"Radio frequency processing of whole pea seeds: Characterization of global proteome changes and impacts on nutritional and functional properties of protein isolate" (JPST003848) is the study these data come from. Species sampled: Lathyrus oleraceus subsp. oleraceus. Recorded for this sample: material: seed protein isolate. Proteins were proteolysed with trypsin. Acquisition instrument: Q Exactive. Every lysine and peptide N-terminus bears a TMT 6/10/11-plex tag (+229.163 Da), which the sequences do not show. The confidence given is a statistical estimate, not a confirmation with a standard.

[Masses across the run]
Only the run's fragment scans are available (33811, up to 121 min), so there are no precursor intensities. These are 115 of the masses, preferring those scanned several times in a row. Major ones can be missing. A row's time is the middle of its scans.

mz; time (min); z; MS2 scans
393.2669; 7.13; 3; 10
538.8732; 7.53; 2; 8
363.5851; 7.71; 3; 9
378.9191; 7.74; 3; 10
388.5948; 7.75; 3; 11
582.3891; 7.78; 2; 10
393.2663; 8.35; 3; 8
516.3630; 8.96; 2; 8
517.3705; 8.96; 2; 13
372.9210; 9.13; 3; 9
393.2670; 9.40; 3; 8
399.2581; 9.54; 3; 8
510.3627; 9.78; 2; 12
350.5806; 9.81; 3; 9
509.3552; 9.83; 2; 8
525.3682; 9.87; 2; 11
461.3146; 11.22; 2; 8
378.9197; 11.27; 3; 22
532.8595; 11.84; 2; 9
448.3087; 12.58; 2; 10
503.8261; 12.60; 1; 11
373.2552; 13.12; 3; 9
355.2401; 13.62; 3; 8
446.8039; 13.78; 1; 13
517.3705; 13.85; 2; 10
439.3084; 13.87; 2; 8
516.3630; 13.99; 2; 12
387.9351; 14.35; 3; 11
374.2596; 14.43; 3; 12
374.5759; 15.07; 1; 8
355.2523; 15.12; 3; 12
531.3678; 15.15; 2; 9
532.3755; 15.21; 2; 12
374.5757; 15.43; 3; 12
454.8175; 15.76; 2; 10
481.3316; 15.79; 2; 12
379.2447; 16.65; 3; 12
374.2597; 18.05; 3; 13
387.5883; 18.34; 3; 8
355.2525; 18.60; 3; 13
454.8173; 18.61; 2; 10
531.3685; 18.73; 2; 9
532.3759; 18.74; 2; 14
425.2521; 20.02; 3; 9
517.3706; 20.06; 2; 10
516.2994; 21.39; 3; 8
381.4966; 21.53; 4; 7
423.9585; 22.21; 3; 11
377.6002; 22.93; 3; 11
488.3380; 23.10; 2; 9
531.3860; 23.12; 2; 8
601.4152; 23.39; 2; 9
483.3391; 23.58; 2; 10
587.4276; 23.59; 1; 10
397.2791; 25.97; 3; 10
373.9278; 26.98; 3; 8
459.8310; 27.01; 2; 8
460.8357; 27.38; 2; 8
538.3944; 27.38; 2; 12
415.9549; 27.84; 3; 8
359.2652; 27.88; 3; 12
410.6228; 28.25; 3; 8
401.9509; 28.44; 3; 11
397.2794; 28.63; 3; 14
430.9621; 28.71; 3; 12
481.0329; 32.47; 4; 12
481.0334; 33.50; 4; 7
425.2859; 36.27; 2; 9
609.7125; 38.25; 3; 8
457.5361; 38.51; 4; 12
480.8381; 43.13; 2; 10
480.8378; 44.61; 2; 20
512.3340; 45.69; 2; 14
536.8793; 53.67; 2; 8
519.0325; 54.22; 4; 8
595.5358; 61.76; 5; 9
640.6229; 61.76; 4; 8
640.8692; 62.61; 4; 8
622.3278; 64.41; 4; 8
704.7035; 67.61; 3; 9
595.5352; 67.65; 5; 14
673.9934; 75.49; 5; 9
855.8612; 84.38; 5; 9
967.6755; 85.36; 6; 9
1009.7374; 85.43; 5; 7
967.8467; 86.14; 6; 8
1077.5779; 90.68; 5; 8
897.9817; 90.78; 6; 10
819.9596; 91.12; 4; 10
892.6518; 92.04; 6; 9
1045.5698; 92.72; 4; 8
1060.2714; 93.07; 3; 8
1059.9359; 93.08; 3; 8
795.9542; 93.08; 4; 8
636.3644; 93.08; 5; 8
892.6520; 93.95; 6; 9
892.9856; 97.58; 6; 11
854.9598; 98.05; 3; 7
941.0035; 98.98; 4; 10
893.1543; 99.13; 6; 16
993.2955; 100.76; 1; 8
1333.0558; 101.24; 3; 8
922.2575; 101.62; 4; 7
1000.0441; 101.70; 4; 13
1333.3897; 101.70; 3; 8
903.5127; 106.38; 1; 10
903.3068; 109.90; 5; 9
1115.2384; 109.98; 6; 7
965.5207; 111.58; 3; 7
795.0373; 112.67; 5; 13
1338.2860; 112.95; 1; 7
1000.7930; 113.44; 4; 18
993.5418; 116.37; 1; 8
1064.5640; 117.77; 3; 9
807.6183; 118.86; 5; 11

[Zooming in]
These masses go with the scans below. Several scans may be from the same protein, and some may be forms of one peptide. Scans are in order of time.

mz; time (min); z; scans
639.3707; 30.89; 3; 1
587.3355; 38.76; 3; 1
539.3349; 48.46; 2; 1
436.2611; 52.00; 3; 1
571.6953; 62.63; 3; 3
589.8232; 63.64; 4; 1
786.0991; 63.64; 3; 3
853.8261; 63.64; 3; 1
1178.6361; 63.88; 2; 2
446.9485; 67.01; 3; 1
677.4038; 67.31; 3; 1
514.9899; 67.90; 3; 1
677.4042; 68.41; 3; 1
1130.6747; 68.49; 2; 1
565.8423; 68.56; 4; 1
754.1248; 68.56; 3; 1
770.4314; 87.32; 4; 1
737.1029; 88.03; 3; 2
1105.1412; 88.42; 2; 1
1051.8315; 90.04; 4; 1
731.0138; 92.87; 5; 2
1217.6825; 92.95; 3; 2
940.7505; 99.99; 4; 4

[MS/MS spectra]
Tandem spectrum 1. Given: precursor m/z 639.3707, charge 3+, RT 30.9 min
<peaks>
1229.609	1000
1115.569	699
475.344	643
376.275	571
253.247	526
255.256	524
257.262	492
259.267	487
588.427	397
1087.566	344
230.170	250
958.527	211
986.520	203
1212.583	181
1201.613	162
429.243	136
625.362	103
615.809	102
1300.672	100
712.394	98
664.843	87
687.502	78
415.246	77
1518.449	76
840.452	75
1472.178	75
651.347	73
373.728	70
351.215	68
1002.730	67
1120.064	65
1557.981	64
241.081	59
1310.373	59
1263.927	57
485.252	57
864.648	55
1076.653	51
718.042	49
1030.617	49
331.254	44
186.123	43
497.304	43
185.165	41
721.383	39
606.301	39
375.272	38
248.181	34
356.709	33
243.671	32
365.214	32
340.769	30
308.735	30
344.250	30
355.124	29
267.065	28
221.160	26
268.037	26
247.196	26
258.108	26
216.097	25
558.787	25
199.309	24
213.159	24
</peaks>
Fragment ions:
mz,ion
185.17,internal VI-CO
213.16,internal VI
216.10,internal QS
230.17,cleaved tag
258.11,internal QE
344.25,y_4++
365.21,b_4++
376.28,y_1
429.24,b_5++
475.34,y_2
485.25,b_6-NH3++
497.30,b_2-NH3
588.43,y_3
606.30,b_8-H2O++
625.36,b_3-NH3
664.84,b_9++
687.50,y_4
712.39,b_4-NH3
721.38,b_10++
840.45,b_5-NH3
958.53,a_6
986.52,b_6
1087.57,a_7
1115.57,b_7
1201.61,a_8
1212.58,b_8-NH3
1229.61,b_8
Proposed peptide: RQQSQEENVIVK (prob. 0.99)

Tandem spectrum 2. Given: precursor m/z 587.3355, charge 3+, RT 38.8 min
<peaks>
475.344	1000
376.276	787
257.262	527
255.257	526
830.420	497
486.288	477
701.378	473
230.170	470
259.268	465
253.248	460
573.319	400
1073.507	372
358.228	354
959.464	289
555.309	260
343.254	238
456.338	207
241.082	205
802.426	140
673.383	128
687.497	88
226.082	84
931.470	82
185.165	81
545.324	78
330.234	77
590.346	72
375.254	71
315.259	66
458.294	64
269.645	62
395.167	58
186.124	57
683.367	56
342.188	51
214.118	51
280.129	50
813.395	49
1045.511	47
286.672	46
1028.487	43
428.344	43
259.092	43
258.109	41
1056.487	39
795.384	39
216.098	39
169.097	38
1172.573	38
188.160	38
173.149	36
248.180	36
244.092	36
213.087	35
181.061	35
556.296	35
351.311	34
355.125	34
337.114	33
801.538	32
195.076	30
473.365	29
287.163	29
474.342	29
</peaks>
Compared with scan 1, this peptide measures about 156.11 Da lighter. The peaks in common include scan 1's y_1, y_2 and y_4. Shifted by that mass: that scan's b_6 to 830.42 (b_5 here), b_7 to 959.46 (b_6 here), b_8 to 1073.51 (b_7 here).
Fragment ions:
mz,ion
186.12,internal NV-CO
214.12,internal NV
216.10,internal QS
226.08,internal EN-H2O
230.17,cleaved tag
241.08,internal EE-H2O
244.09,internal EN
258.11,internal QE
259.09,internal EE
330.23,a_1
358.23,b_1
376.28,y_1
458.29,a_2
475.34,y_2
486.29,b_2
545.32,a_3
555.31,b_3-H2O
556.30,b_3-NH3
573.32,b_3
673.38,a_4
683.37,b_4-H2O
687.50,y_4
701.38,b_4
801.54,y_5
802.43,a_5
813.40,b_5-NH3
830.42,b_5
931.47,a_6
959.46,b_6
1045.51,a_7
1056.49,b_7-NH3
1073.51,b_7
1172.57,b_8
Proposed peptide: QQSQEENVIVK (prob. 0.99)

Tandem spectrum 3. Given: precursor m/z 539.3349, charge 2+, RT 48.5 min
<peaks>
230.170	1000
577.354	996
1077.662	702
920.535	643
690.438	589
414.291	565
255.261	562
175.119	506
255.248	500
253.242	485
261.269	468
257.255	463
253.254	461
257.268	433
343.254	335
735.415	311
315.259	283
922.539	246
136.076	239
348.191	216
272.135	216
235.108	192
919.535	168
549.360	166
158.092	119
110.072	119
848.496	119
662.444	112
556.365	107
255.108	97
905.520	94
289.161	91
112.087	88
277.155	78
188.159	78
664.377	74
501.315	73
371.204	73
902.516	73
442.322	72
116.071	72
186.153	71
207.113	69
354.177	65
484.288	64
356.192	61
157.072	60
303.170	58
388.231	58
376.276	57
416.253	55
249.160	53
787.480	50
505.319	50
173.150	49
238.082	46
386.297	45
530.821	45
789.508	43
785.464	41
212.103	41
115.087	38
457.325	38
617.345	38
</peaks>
Fragment ions:
mz,ion
112.09,R-NH3 immonium
136.08,Y immonium
158.09,y_1-NH3
175.12,y_1
230.17,cleaved tag
272.14,y_2-NH3
289.16,y_2
315.26,a_1
343.25,b_1
348.19,internal AYL
371.20,y_3-NH3
386.30,a_2
388.23,y_3
414.29,b_2
484.29,y_4-NH3
501.32,y_4
530.82,prec-NH3++
549.36,a_3
577.35,b_3
662.44,a_4
664.38,y_5
690.44,b_4
735.42,y_6
789.51,b_5
1077.66,prec
Proposed peptide: IAYLVNR (prob. 0.99)

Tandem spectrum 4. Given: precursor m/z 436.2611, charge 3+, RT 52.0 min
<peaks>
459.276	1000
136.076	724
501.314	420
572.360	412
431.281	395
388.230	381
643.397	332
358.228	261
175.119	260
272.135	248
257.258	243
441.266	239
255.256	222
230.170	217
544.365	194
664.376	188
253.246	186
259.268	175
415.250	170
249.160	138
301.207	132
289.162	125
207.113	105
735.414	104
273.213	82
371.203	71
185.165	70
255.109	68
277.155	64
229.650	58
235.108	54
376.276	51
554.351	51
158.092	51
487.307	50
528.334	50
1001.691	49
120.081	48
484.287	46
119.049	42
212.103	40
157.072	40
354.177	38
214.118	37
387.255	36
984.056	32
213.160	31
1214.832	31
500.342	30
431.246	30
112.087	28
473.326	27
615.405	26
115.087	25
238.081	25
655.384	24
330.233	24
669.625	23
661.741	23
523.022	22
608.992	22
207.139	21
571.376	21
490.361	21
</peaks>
Against scan 3, the neutral mass is about 229.11 Da heavier. Recurring here: that scan's y_1, y_2, y_3, y_4, y_5 and y_6. Shifted by that mass: scan 3's b_1 to 572.36 (b_4 here), b_2 to 643.40 (b_5 here).
Fragment ions:
mz,ion
112.09,R-NH3 immonium
136.08,Y immonium
158.09,y_1-NH3
175.12,y_1
185.17,internal LV-CO
207.11,internal AY-CO
213.16,internal LV
214.12,internal VN
230.17,cleaved tag
235.11,internal AY
249.16,internal YL-CO
272.14,y_2-NH3
273.21,a_1
277.16,internal YL
289.16,y_2
301.21,b_1
330.23,a_2
358.23,b_2
371.20,y_3-NH3
388.23,y_3
431.28,a_3
441.27,b_3-H2O
459.28,b_3
484.29,y_4-NH3
501.31,y_4
544.37,a_4
554.35,b_4-H2O
572.36,b_4
615.41,a_5
643.40,b_5
664.38,y_5
735.41,y_6
Proposed peptide: AGTIAYLVNR (prob. 0.99)

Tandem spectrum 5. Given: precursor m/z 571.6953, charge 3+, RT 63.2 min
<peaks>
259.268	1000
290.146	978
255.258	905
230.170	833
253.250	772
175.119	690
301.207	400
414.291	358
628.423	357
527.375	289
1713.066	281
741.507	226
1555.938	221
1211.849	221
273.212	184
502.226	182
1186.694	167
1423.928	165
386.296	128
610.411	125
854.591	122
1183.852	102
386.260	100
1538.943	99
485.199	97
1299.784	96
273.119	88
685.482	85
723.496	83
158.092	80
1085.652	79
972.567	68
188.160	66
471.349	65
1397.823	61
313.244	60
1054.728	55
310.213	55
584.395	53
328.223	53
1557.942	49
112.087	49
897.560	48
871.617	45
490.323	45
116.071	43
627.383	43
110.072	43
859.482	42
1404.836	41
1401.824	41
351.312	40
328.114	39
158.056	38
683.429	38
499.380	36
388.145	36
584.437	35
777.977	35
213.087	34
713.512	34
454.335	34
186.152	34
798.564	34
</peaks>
Fragment ions: no ion series assigned
Proposed peptide: no peptide assigned

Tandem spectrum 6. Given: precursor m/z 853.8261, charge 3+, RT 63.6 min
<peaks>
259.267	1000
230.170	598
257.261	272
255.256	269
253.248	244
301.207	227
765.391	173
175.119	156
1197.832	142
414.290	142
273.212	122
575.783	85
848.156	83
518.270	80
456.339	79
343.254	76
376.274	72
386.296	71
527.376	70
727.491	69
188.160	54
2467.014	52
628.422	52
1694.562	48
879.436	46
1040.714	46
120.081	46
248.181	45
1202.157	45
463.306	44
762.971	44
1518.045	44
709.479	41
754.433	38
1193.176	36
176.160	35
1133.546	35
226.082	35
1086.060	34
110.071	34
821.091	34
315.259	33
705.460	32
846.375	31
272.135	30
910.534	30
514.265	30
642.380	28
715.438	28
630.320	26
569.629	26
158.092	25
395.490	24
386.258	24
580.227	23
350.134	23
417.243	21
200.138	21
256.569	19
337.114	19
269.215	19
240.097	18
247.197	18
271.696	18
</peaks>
Fragment ions:
mz,ion
120.08,F immonium
158.09,y_1-NH3
175.12,y_1
230.17,cleaved tag
273.21,a_1
301.21,b_1
386.30,a_2
414.29,b_2
417.24,y_3
514.27,y_4-NH3
518.27,y_8++
527.38,b_3
575.78,y_9++
628.42,b_4
705.46,b_9++
709.48,b_5-H2O
727.49,b_5
762.97,b_10++
765.39,y_6
848.16,prec-NH3+++
879.44,y_7
1193.18,b_17++
1197.83,b_7
Proposed peptide: AILTVLKPDDRNSFNLER (prob. 0.99)

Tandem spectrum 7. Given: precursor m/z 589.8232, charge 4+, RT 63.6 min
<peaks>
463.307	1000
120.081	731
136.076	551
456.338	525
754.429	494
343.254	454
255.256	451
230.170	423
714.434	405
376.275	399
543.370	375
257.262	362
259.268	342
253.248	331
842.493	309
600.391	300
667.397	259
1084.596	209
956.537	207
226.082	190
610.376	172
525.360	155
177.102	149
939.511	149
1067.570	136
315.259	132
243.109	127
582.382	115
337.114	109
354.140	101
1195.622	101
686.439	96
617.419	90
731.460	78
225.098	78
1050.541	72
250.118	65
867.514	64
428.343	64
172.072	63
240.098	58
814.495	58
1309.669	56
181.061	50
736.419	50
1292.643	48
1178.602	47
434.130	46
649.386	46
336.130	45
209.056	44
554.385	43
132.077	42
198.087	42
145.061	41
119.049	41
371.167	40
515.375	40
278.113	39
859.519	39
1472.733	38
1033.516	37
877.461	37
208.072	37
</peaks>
Fragment ions:
mz,ion
120.08,F immonium
136.08,Y immonium
145.06,internal SG
172.07,internal GN
230.17,cleaved tag
243.11,internal NQ
250.12,internal NY-CO
278.11,internal NY
315.26,a_1
343.25,b_1
371.17,internal QNQ
376.28,y_1
428.34,a_2
456.34,b_2
463.31,y_2
515.38,a_3
525.36,b_3-H2O
543.37,b_3
582.38,b_4-H2O
600.39,b_4
610.38,y_3
649.39,y_4-H2O
667.40,y_4
686.44,a_5
714.43,b_5
736.42,y_5-H2O
754.43,y_5
814.50,a_6
842.49,b_6
867.51,y_6
939.51,b_7-NH3
956.54,b_7
1067.57,b_8-NH3
1084.60,b_8
1195.62,b_9-NH3
1309.67,b_10-NH3
1472.73,b_11-NH3
Proposed peptide: LLSGNQNQQNYLSGFSK (prob. 0.99)

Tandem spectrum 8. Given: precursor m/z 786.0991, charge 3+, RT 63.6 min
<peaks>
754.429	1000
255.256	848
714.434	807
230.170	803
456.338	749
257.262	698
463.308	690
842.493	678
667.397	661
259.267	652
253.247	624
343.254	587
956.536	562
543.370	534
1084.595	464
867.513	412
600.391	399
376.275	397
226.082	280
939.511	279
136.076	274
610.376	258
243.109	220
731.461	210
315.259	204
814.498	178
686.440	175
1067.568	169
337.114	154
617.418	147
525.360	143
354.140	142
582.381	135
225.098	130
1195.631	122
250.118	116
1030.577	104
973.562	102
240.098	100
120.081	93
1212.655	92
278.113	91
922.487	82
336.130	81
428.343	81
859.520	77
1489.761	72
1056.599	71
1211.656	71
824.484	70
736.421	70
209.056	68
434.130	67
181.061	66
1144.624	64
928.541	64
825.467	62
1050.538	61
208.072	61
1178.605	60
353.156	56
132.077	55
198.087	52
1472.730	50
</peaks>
The same neutral mass as scan 7, at another charge and at about the same time. Recurring here: scan 7's b_7, b_8, y_1, y_2, y_3, y_4, y_5 and y_6.
Fragment ions:
mz,ion
120.08,F immonium
136.08,Y immonium
230.17,cleaved tag
243.11,internal NQ
250.12,internal NY-CO
278.11,internal NY
315.26,a_1
343.25,b_1
376.28,y_1
428.34,a_2
456.34,b_2
463.31,y_2
525.36,b_3-H2O
543.37,b_3
582.38,b_4-H2O
600.39,b_4
610.38,y_3
667.40,y_4
686.44,a_5
714.43,b_5
736.42,y_5-H2O
754.43,y_5
814.50,a_6
824.48,b_6-H2O
825.47,b_6-NH3
842.49,b_6
867.51,y_6
928.54,a_7
939.51,b_7-NH3
956.54,b_7
1030.58,y_7
1056.60,a_8
1067.57,b_8-NH3
1084.60,b_8
1144.62,y_8
1195.63,b_9-NH3
1212.66,b_9
1472.73,b_11-NH3
1489.76,b_11
Proposed peptide: LLSGNQNQQNYLSGFSK (prob. 0.99)

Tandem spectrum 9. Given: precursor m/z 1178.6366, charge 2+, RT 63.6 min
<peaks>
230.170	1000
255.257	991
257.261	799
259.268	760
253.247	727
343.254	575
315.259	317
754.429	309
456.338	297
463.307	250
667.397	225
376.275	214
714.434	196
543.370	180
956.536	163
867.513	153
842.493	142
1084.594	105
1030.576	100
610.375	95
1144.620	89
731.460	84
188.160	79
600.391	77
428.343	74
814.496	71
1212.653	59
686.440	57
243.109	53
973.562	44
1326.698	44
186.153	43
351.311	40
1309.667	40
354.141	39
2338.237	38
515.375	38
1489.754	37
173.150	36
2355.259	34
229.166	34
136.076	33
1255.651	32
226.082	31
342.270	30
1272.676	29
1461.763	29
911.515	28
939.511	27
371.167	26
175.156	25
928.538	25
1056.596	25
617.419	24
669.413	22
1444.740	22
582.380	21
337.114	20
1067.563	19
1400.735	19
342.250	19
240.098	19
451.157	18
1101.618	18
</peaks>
Same neutral mass as scan 7, at another charge and at about the same time. Shared peaks include that scan's b_7, b_8, y_1, y_2, y_3, y_4, y_5 and y_6.
Fragment ions:
mz,ion
136.08,Y immonium
230.17,cleaved tag
243.11,internal NQ
315.26,a_1
343.25,b_1
371.17,internal QNQ
376.28,y_1
428.34,a_2
456.34,b_2
463.31,y_2
515.38,a_3
543.37,b_3
582.38,b_4-H2O
600.39,b_4
610.38,y_3
667.40,y_4
686.44,a_5
714.43,b_5
754.43,y_5
814.50,a_6
842.49,b_6
867.51,y_6
928.54,a_7
939.51,b_7-NH3
956.54,b_7
1030.58,y_7
1056.60,a_8
1067.56,b_8-NH3
1084.59,b_8
1144.62,y_8
1212.65,b_9
1255.65,y_9-NH3
1272.68,y_9
1309.67,b_10-NH3
1326.70,b_10
1400.74,y_10
1461.76,a_11
1489.75,b_11
Proposed peptide: LLSGNQNQQNYLSGFSK (prob. 0.99)

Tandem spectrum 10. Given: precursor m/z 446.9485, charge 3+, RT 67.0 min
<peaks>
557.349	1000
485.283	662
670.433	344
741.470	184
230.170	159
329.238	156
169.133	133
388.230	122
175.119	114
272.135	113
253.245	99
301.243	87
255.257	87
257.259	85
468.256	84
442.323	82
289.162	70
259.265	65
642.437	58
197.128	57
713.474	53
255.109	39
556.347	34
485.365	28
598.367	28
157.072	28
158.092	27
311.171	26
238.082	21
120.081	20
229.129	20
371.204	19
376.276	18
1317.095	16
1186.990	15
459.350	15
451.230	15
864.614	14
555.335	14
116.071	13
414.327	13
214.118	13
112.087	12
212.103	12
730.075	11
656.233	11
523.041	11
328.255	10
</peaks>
Fragment ions:
mz,ion
112.09,R-NH3 immonium
158.09,y_1-NH3
169.13,internal PV-CO
175.12,y_1
197.13,internal PV
214.12,internal VN
230.17,cleaved tag
272.14,y_2-NH3
289.16,y_2
301.24,a_1
311.17,internal PVN
329.24,b_1
371.20,y_3-NH3
388.23,y_3
414.33,a_2
442.32,b_2
468.26,y_4-NH3
485.28,y_4
557.35,b_3
598.37,y_5
642.44,a_4
670.43,b_4
713.47,a_5
741.47,b_5
Proposed peptide: VLDLAIPVNR (prob. 0.99)

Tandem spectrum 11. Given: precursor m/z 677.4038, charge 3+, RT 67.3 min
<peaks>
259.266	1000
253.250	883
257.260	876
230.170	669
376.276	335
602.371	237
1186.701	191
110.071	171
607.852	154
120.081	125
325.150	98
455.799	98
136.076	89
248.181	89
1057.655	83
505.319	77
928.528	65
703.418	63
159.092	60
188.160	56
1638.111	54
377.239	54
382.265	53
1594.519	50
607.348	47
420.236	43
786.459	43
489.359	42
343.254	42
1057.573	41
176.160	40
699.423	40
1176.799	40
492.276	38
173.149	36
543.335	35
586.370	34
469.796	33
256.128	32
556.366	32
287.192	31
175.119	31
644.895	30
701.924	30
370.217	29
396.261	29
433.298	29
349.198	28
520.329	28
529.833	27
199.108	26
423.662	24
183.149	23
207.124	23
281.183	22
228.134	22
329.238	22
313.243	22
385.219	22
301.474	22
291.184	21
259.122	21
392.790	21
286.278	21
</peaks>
Fragment ions:
mz,ion
120.08,F immonium
230.17,cleaved tag
376.28,y_1
377.24,b_1
396.26,b_3++
469.80,b_4++
505.32,y_2
543.34,b_5++
602.37,y_3
607.85,b_6++
703.42,y_4
Proposed peptide: FGKFFEITPEK (prob. 0.99)

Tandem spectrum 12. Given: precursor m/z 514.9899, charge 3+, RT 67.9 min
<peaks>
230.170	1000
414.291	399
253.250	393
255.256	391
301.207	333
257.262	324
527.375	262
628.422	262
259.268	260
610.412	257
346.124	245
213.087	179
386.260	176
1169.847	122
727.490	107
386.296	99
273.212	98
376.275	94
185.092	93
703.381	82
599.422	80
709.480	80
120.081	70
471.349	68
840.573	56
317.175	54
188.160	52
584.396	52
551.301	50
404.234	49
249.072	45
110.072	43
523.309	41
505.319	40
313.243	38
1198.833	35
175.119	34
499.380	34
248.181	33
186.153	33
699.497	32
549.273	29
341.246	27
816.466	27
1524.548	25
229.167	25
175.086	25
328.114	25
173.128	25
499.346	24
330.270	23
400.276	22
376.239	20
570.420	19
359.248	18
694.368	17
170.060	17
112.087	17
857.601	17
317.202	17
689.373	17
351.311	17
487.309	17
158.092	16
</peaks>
Against scan 6, the neutral mass is about 1016.51 Da lighter. Shared peaks include scan 6's b_1, b_2, b_3, b_4 and b_5.
Fragment ions:
mz,ion
230.17,cleaved tag
249.07,y_2
273.21,a_1
301.21,b_1
328.11,y_3-H2O
346.12,y_3
386.30,a_2
414.29,b_2
499.38,a_3
527.38,b_3
570.42,internal VLK
599.42,b_7++
610.41,b_4-H2O
628.42,b_4
699.50,a_5
703.38,y_4
709.48,b_5-H2O
727.49,b_5
816.47,y_5
840.57,b_6
Proposed peptide: AILTVLKPDD (prob. 0.99)

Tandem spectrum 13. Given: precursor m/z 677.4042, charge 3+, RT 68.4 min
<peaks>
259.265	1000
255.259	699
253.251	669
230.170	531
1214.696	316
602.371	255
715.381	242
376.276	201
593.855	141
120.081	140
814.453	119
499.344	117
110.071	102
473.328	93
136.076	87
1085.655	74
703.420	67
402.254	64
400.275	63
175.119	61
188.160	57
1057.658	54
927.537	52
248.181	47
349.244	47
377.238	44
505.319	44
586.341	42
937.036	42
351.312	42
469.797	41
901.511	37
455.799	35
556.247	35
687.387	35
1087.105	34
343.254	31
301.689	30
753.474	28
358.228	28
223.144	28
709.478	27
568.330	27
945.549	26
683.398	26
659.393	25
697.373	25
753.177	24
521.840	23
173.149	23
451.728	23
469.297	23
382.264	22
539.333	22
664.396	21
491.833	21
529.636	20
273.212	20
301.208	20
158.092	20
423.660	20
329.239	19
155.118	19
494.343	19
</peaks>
The same precursor as scan 11. Shared peaks include that scan's b_1, b_4++, y_1, y_2, y_3 and y_4.
Fragment ions:
mz,ion
120.08,F immonium
230.17,cleaved tag
301.69,y_3++
349.24,a_1
376.28,y_1
377.24,b_1
469.80,b_4++
505.32,y_2
602.37,y_3
664.40,b_7++
703.42,y_4
927.54,y_6-H2O
945.55,y_6
1057.66,a_5
1085.66,b_5
1214.70,b_6
Proposed peptide: FGKFFEITPEK (prob. 0.99)

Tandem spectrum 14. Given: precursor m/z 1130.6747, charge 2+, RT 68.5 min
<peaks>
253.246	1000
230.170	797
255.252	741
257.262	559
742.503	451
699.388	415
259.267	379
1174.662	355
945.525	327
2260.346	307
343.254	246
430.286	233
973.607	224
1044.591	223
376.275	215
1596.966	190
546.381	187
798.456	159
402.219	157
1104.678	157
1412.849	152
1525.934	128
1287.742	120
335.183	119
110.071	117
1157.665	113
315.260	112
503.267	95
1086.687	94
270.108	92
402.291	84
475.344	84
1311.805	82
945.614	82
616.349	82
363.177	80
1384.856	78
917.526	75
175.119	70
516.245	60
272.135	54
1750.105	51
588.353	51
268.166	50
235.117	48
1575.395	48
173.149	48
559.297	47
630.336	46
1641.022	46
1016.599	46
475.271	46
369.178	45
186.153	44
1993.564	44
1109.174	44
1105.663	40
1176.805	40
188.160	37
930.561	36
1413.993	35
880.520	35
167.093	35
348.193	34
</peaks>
Against scan 4, the neutral mass is about 953.57 Da heavier. Shared peaks include that scan's y_1. Shifted by that mass: scan 4's b_2 to 1311.81 (b_9 here), b_3 to 1412.85 (b_10 here), b_4 to 1525.93 (b_11 here), b_5 to 1596.97 (b_12 here).
Fragment ions:
mz,ion
175.12,y_1
230.17,cleaved tag
272.14,y_2-NH3
402.22,b_2
475.27,y_8++
503.27,b_3
588.35,a_4
616.35,b_4
880.52,b_13++
945.61,a_5
973.61,b_5
1086.69,b_6
1174.66,y_11
1287.74,y_12
1311.81,b_9
1384.86,a_10
1412.85,b_10
1525.93,b_11
1596.97,b_12
2260.35,prec
Proposed peptide: GDTIKLPAGTIAYLVNR (prob. 0.99)

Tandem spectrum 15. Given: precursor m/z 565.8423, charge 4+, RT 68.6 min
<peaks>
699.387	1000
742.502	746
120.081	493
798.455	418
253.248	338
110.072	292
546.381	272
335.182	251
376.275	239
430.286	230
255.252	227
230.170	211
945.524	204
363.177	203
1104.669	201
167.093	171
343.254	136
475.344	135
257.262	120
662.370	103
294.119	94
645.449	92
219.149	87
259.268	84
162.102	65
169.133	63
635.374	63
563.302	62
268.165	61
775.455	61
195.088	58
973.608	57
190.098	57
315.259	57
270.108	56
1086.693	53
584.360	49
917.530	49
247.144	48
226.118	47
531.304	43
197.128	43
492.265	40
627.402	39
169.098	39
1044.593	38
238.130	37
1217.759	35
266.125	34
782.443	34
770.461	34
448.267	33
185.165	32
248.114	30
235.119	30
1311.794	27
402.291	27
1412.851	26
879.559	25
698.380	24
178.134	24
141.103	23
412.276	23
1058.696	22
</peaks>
Same neutral mass as scan 14, at another charge and at about the same time. Recurring here: that scan's b_5, b_6, b_9 and b_10.
Fragment ions:
mz,ion
230.17,cleaved tag
635.37,y_12-H2O++
973.61,b_5
1058.70,a_6
1086.69,b_6
1311.79,b_9
1412.85,b_10
Proposed peptide: GDTIKLPAGTIAYLVNR (prob. 0.60); alternatively ISDLPELRDLRTVFK (prob. 0.05)
The evidence is split between these peptides.
Probable second peptide in the scan: FDAVIHFAGMK (3+), giving y_1 376.28, b_2 492.27, b_3 563.30, b_4 662.37, b_5 775.46, y_5 782.44

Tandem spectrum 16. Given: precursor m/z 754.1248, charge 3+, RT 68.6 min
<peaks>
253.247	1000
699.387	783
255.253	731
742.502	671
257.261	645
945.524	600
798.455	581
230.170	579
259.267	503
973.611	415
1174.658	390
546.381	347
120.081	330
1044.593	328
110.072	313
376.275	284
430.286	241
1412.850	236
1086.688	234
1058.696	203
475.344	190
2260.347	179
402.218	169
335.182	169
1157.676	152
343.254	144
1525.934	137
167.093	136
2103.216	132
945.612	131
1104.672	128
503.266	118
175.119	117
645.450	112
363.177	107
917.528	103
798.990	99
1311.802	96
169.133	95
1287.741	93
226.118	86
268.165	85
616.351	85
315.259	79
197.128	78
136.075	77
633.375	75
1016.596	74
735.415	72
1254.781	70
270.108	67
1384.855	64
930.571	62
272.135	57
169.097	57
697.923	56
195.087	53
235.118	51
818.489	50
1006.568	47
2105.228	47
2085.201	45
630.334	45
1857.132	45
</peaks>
Same neutral mass as scan 14, at another charge and at about the same time. Shared peaks include scan 14's b_5, b_6, b_9, b_10, b_11, y_1, y_11 and y_12.
Fragment ions:
mz,ion
136.08,Y immonium
175.12,y_1
230.17,cleaved tag
272.14,y_2-NH3
402.22,b_2
503.27,b_3
616.35,b_4
697.92,b_10-H2O++
735.42,y_6
798.99,b_12++
945.61,a_5
973.61,b_5
1006.57,y_9
1058.70,a_6
1086.69,b_6
1174.66,y_11
1254.78,b_8
1287.74,y_12
1311.80,b_9
1384.86,a_10
1412.85,b_10
1525.93,b_11
2260.35,prec
Proposed peptide: GDTIKLPAGTIAYLVNR (prob. 0.90)

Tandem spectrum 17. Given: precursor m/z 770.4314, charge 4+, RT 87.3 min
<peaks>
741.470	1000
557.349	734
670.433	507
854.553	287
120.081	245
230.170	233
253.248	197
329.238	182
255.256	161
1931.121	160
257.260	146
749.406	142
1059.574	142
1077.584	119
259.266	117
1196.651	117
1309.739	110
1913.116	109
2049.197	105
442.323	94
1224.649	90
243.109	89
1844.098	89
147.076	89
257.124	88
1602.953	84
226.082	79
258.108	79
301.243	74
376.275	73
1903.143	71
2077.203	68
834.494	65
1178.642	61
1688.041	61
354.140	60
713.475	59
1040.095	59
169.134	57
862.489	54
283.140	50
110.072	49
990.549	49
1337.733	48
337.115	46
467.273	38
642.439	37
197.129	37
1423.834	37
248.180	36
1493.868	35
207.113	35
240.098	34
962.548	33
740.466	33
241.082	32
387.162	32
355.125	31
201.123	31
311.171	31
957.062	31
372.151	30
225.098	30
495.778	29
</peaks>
Fragment ions:
mz,ion
120.08,F immonium
147.08,y_1
169.13,internal PV-CO
197.13,internal PV
201.12,internal LS
230.17,cleaved tag
243.11,internal NQ
257.12,y_2-H2O
258.11,y_2-NH3
283.14,internal PGQ
301.24,a_1
311.17,internal PVN
329.24,b_1
372.15,y_3-NH3
387.16,internal SGNQ
442.32,b_2
467.27,internal PVNR
557.35,b_3
642.44,a_4
670.43,b_4
713.48,a_5
741.47,b_5
854.55,b_6
957.06,b_16-H2O++
1602.95,b_13
1844.10,b_15
1903.14,a_16
1913.12,b_16-H2O
1931.12,b_16
Proposed peptide: VLDLAIPVNRPGQIQSFLLSGNQNQQ (prob. 0.45); alternatively VLDLAIPVNRPGQLQSFLLSGNQNQQ (prob. 0.45)
Mass alone cannot separate the I and L versions.

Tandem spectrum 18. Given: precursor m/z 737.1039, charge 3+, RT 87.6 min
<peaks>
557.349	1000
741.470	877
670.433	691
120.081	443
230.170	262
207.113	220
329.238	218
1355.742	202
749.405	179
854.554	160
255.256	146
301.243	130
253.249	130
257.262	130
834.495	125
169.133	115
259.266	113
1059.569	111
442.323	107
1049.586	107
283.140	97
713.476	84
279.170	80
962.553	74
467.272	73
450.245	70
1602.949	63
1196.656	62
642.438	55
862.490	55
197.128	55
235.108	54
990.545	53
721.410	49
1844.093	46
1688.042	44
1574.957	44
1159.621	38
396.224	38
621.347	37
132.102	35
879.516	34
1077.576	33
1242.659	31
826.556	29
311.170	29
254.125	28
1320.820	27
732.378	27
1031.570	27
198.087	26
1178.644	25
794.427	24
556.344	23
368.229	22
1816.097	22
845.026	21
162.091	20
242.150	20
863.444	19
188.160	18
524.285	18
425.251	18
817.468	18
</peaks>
Fragment ions:
mz,ion
120.08,F immonium
132.10,y_1
169.13,internal PV-CO
197.13,internal PV
207.11,internal SF-CO
230.17,cleaved tag
235.11,internal SF
242.15,internal QL
279.17,y_2
283.14,internal PGQ
301.24,a_1
311.17,internal PVN
329.24,b_1
396.22,internal PGQL
442.32,b_2
467.27,internal PVNR
524.29,internal PGQLQ
557.35,b_3
621.35,internal PVNRPG
642.44,a_4
670.43,b_4
713.48,a_5
741.47,b_5
826.56,a_6
854.55,b_6
1159.62,y_10
1320.82,b_10
1355.74,y_12
1574.96,a_13
1602.95,b_13
1816.10,a_15
1844.09,b_15
Proposed peptide: VLDLAIPVNRPGQLQSFL (prob. 0.50); alternatively VLDLAIPVNRPGQIQSFL (prob. 0.50)
Mass alone cannot separate the I and L versions.

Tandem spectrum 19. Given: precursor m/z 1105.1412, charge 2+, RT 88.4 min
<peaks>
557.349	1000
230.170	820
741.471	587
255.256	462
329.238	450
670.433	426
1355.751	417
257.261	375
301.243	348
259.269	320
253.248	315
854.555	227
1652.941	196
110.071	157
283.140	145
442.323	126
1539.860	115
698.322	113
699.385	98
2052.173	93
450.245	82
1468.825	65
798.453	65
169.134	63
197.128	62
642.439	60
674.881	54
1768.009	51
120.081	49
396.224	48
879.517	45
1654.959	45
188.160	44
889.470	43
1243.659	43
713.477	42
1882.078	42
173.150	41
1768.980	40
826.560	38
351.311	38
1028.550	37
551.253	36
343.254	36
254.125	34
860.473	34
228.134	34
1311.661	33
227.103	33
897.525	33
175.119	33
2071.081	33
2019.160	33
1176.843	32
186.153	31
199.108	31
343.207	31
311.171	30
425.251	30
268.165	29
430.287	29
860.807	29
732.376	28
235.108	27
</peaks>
Fragment ions:
mz,ion
120.08,F immonium
169.13,internal PV-CO
197.13,internal PV
230.17,cleaved tag
235.11,internal SF
283.14,internal PGQ
301.24,a_1
311.17,internal PVN
329.24,b_1
396.22,internal PGQL
442.32,b_2
557.35,b_3
642.44,a_4
670.43,b_4
713.48,a_5
741.47,b_5
826.56,a_6
854.56,b_6
889.47,y_8
1028.55,y_9-NH3
1355.75,y_12
1468.83,y_13
1539.86,y_14
1652.94,y_15
Proposed peptide: VLDLAIPVNRPGQLQSFL (prob. 0.40); alternatively VLDLAIPVNRPGQIQSFL (prob. 0.40)
Mass alone cannot separate the I and L versions.

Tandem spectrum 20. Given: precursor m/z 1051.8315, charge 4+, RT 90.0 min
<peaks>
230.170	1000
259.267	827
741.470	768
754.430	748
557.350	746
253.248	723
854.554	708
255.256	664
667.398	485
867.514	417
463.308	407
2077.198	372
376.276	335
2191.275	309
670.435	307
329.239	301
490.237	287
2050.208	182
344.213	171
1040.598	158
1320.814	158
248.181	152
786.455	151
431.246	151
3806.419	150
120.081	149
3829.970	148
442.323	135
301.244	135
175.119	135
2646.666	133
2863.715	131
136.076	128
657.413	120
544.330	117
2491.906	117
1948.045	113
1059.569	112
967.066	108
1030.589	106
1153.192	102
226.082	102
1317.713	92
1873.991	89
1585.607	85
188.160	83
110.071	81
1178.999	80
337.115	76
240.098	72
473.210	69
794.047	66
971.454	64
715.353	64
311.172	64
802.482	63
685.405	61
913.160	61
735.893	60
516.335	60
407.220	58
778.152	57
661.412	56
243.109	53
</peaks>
Compared with scan 8, the neutral mass is about 1848.02 Da heavier. The peaks in common include that scan's y_1, y_2, y_4, y_5 and y_6. Moved by the same mass: scan 8's b_1 to 2191.28 (b_18 here).
Fragment ions:
mz,ion
120.08,F immonium
136.08,Y immonium
230.17,cleaved tag
243.11,internal NQ
301.24,a_1
311.17,internal PVN
329.24,b_1
376.28,y_1
442.32,b_2
463.31,y_2
557.35,b_3
667.40,y_4
670.44,b_4
741.47,b_5
754.43,y_5
854.55,b_6
867.51,y_6
1320.81,b_10
2191.28,b_18
Proposed peptide: VLDLAIPVNRPGQLQSFLLSGNQNQQNYLSGFSK (prob. 0.90)

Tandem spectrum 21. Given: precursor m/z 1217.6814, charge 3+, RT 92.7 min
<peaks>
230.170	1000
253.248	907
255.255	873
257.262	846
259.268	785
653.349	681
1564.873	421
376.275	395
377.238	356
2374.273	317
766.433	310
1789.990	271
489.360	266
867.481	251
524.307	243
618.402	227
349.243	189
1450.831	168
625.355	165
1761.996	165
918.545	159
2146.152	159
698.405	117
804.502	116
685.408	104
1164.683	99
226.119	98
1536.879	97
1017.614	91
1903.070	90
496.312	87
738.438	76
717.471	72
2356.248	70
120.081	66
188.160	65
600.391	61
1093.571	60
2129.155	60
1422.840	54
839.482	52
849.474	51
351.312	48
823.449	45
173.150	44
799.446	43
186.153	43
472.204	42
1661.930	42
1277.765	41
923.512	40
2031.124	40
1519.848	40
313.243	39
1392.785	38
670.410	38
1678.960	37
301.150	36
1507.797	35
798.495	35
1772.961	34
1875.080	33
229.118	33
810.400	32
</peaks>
Fragment ions:
mz,ion
120.08,F immonium
226.12,internal PQ
229.12,internal DL
230.17,cleaved tag
301.15,internal VNS
349.24,a_1
376.28,y_1
377.24,b_1
472.20,internal QDLD
489.36,y_2
496.31,a_2
524.31,b_2
600.39,y_3-H2O
618.40,y_3
625.36,a_3
653.35,b_3
685.41,internal TPEK
698.41,internal PEKN
717.47,y_4
738.44,a_4
766.43,b_4
804.50,y_5
839.48,a_5
849.47,b_5-H2O
867.48,b_5
918.55,y_6
923.51,internal PEKNPQ
1017.61,y_7
1093.57,b_7
1164.68,y_8
1277.77,y_9
1392.79,y_10
1422.84,a_8
1450.83,b_8
1536.88,a_9
1564.87,b_9
1661.93,b_10
1762.00,a_11
1772.96,b_11-NH3
1789.99,b_11
1875.08,a_12
1903.07,b_12
2031.12,b_13
2146.15,b_14
2356.25,b_16-H2O
2374.27,b_16
Proposed peptide: FFEITPEKNPQLQDLDIFVNSVEIK (prob. 0.99)

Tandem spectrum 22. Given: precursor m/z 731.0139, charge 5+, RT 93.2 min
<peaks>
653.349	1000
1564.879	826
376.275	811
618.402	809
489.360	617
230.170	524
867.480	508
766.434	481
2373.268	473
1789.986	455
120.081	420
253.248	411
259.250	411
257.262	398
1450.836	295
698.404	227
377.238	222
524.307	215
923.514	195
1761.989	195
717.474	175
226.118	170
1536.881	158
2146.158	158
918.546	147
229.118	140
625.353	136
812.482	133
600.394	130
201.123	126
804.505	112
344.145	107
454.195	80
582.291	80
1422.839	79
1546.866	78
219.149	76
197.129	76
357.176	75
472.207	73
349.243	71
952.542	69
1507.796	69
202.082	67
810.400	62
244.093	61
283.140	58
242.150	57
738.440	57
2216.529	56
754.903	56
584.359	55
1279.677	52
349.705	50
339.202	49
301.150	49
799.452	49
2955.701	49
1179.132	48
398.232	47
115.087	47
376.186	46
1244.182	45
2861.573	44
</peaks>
Same neutral mass as scan 21, at another charge and at about the same time. Recurring here: scan 21's b_11, b_14, y_1, y_2, y_3, y_4, y_5 and y_6.
Fragment ions:
mz,ion
120.08,F immonium
201.12,internal DL-CO
202.08,internal NS
226.12,internal PQ
229.12,internal DL
230.17,cleaved tag
242.15,internal QL
244.09,internal QD
283.14,internal VNS-H2O
301.15,internal VNS
339.20,internal PQL
344.15,internal DLD
349.24,a_1
357.18,internal LQD
376.19,internal DIF
376.28,y_1
377.24,b_1
472.21,internal QDLD
489.36,y_2
524.31,b_2
582.29,internal PQLQD
584.36,internal PEK
600.39,y_3-H2O
618.40,y_3
625.35,a_3
653.35,b_3
698.40,internal PEKN
717.47,y_4
738.44,a_4
766.43,b_4
804.51,y_5
867.48,b_5
918.55,y_6
923.51,internal PEKNPQ
1179.13,b_16-NH3++
1244.18,b_17++
1422.84,a_8
1450.84,b_8
1536.88,a_9
1546.87,b_9-H2O
1564.88,b_9
1761.99,a_11
1789.99,b_11
2146.16,b_14
Proposed peptide: FFEITPEKNPQLQDLDIFVNSVEIK (prob. 0.99)

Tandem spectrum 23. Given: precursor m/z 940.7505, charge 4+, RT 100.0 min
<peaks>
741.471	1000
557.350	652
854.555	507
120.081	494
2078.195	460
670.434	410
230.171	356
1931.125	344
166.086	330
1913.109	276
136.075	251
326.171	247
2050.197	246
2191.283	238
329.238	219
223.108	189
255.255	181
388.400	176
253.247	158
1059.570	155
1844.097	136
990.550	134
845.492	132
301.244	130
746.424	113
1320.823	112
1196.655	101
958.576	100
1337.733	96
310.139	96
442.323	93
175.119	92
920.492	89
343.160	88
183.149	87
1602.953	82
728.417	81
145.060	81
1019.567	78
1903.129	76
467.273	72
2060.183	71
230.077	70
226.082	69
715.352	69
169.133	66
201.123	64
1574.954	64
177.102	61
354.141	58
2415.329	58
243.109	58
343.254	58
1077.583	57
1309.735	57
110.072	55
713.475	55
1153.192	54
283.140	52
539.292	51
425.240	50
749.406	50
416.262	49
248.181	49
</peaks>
Relative to scan 20, this peptide measures about 444.32 Da lighter. The peaks in common include that scan's b_1, b_2, b_3, b_4, b_5, b_6, b_10 and b_18.
Fragment ions:
mz,ion
120.08,F immonium
136.08,Y immonium
145.06,internal SG
166.09,y_1
201.12,internal LS
223.11,y_2
230.17,cleaved tag
243.11,internal NQ
283.14,internal PGQ
301.24,a_1
310.14,y_3
329.24,b_1
442.32,b_2
467.27,internal PVNR
557.35,b_3
670.43,b_4
713.48,a_5
741.47,b_5
854.56,b_6
1320.82,b_10
1574.95,a_13
1602.95,b_13
1844.10,b_15
1903.13,a_16
1913.11,b_16-H2O
1931.13,b_16
2050.20,a_17
2060.18,b_17-H2O
2078.20,b_17
2191.28,b_18
Proposed peptide: VLDLAIPVNRPGQLQSFLLSGNQNQQNYLSGF (prob. 0.90)

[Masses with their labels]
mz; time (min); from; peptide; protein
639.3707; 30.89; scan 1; RQQSQEENVIVK; Vicilin (P13918)
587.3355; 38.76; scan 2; QQSQEENVIVK; Vicilin (P13918)
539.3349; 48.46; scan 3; IAYLVNR; Vicilin (P13918)
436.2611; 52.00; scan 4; AGTIAYLVNR; Vicilin (P13918)
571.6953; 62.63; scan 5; unlabelled; -
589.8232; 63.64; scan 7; LLSGNQNQQNYLSGFSK; Vicilin (P13918)
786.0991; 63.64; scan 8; LLSGNQNQQNYLSGFSK; Vicilin (P13918)
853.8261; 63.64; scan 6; AILTVLKPDDRNSFNLER; Vicilin (P13918)
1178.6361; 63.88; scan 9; LLSGNQNQQNYLSGFSK; Vicilin (P13918)
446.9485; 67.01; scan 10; VLDLAIPVNR; Vicilin (P13918)
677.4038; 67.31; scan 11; FGKFFEITPEK; Vicilin (P13918)
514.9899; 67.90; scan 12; AILTVLKPDD; Vicilin (P13918)
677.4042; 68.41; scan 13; FGKFFEITPEK; Vicilin (P13918)
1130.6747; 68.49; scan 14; GDTIKLPAGTIAYLVNR; Vicilin (P13918)
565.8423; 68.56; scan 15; GDTIKLPAGTIAYLVNR (uncertain); Vicilin (P13918), if the peptide is right
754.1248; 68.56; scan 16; GDTIKLPAGTIAYLVNR; Vicilin (P13918)
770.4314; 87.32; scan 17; VLDLAIPVNRPGQIQSFLLSGNQNQQ (I or L uncertain); Vicilin (P13918)
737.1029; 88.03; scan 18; VLDLAIPVNRPGQLQSFL (I or L uncertain); Vicilin (P13918)
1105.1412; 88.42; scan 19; VLDLAIPVNRPGQLQSFL (I or L uncertain); Vicilin (P13918)
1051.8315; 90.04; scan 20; VLDLAIPVNRPGQLQSFLLSGNQNQQNYLSGFSK; Vicilin (P13918)
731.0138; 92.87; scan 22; FFEITPEKNPQLQDLDIFVNSVEIK; Vicilin (P13918)
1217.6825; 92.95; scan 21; FFEITPEKNPQLQDLDIFVNSVEIK; Vicilin (P13918)
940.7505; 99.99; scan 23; VLDLAIPVNRPGQLQSFLLSGNQNQQNYLSGF; Vicilin (P13918)

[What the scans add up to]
- Scans 1, 2, 3, 4, 6, 7, 8, 9, 10, 11, 12, 13, 14, 16, 17, 18, 19, 20, 21, 22 and 23: 15 peptides of Vicilin (P13918). These scans cover residues 104-138, 146-179, 215-226 and 267-294 of its 459 residues. Scan 15 may belong here too.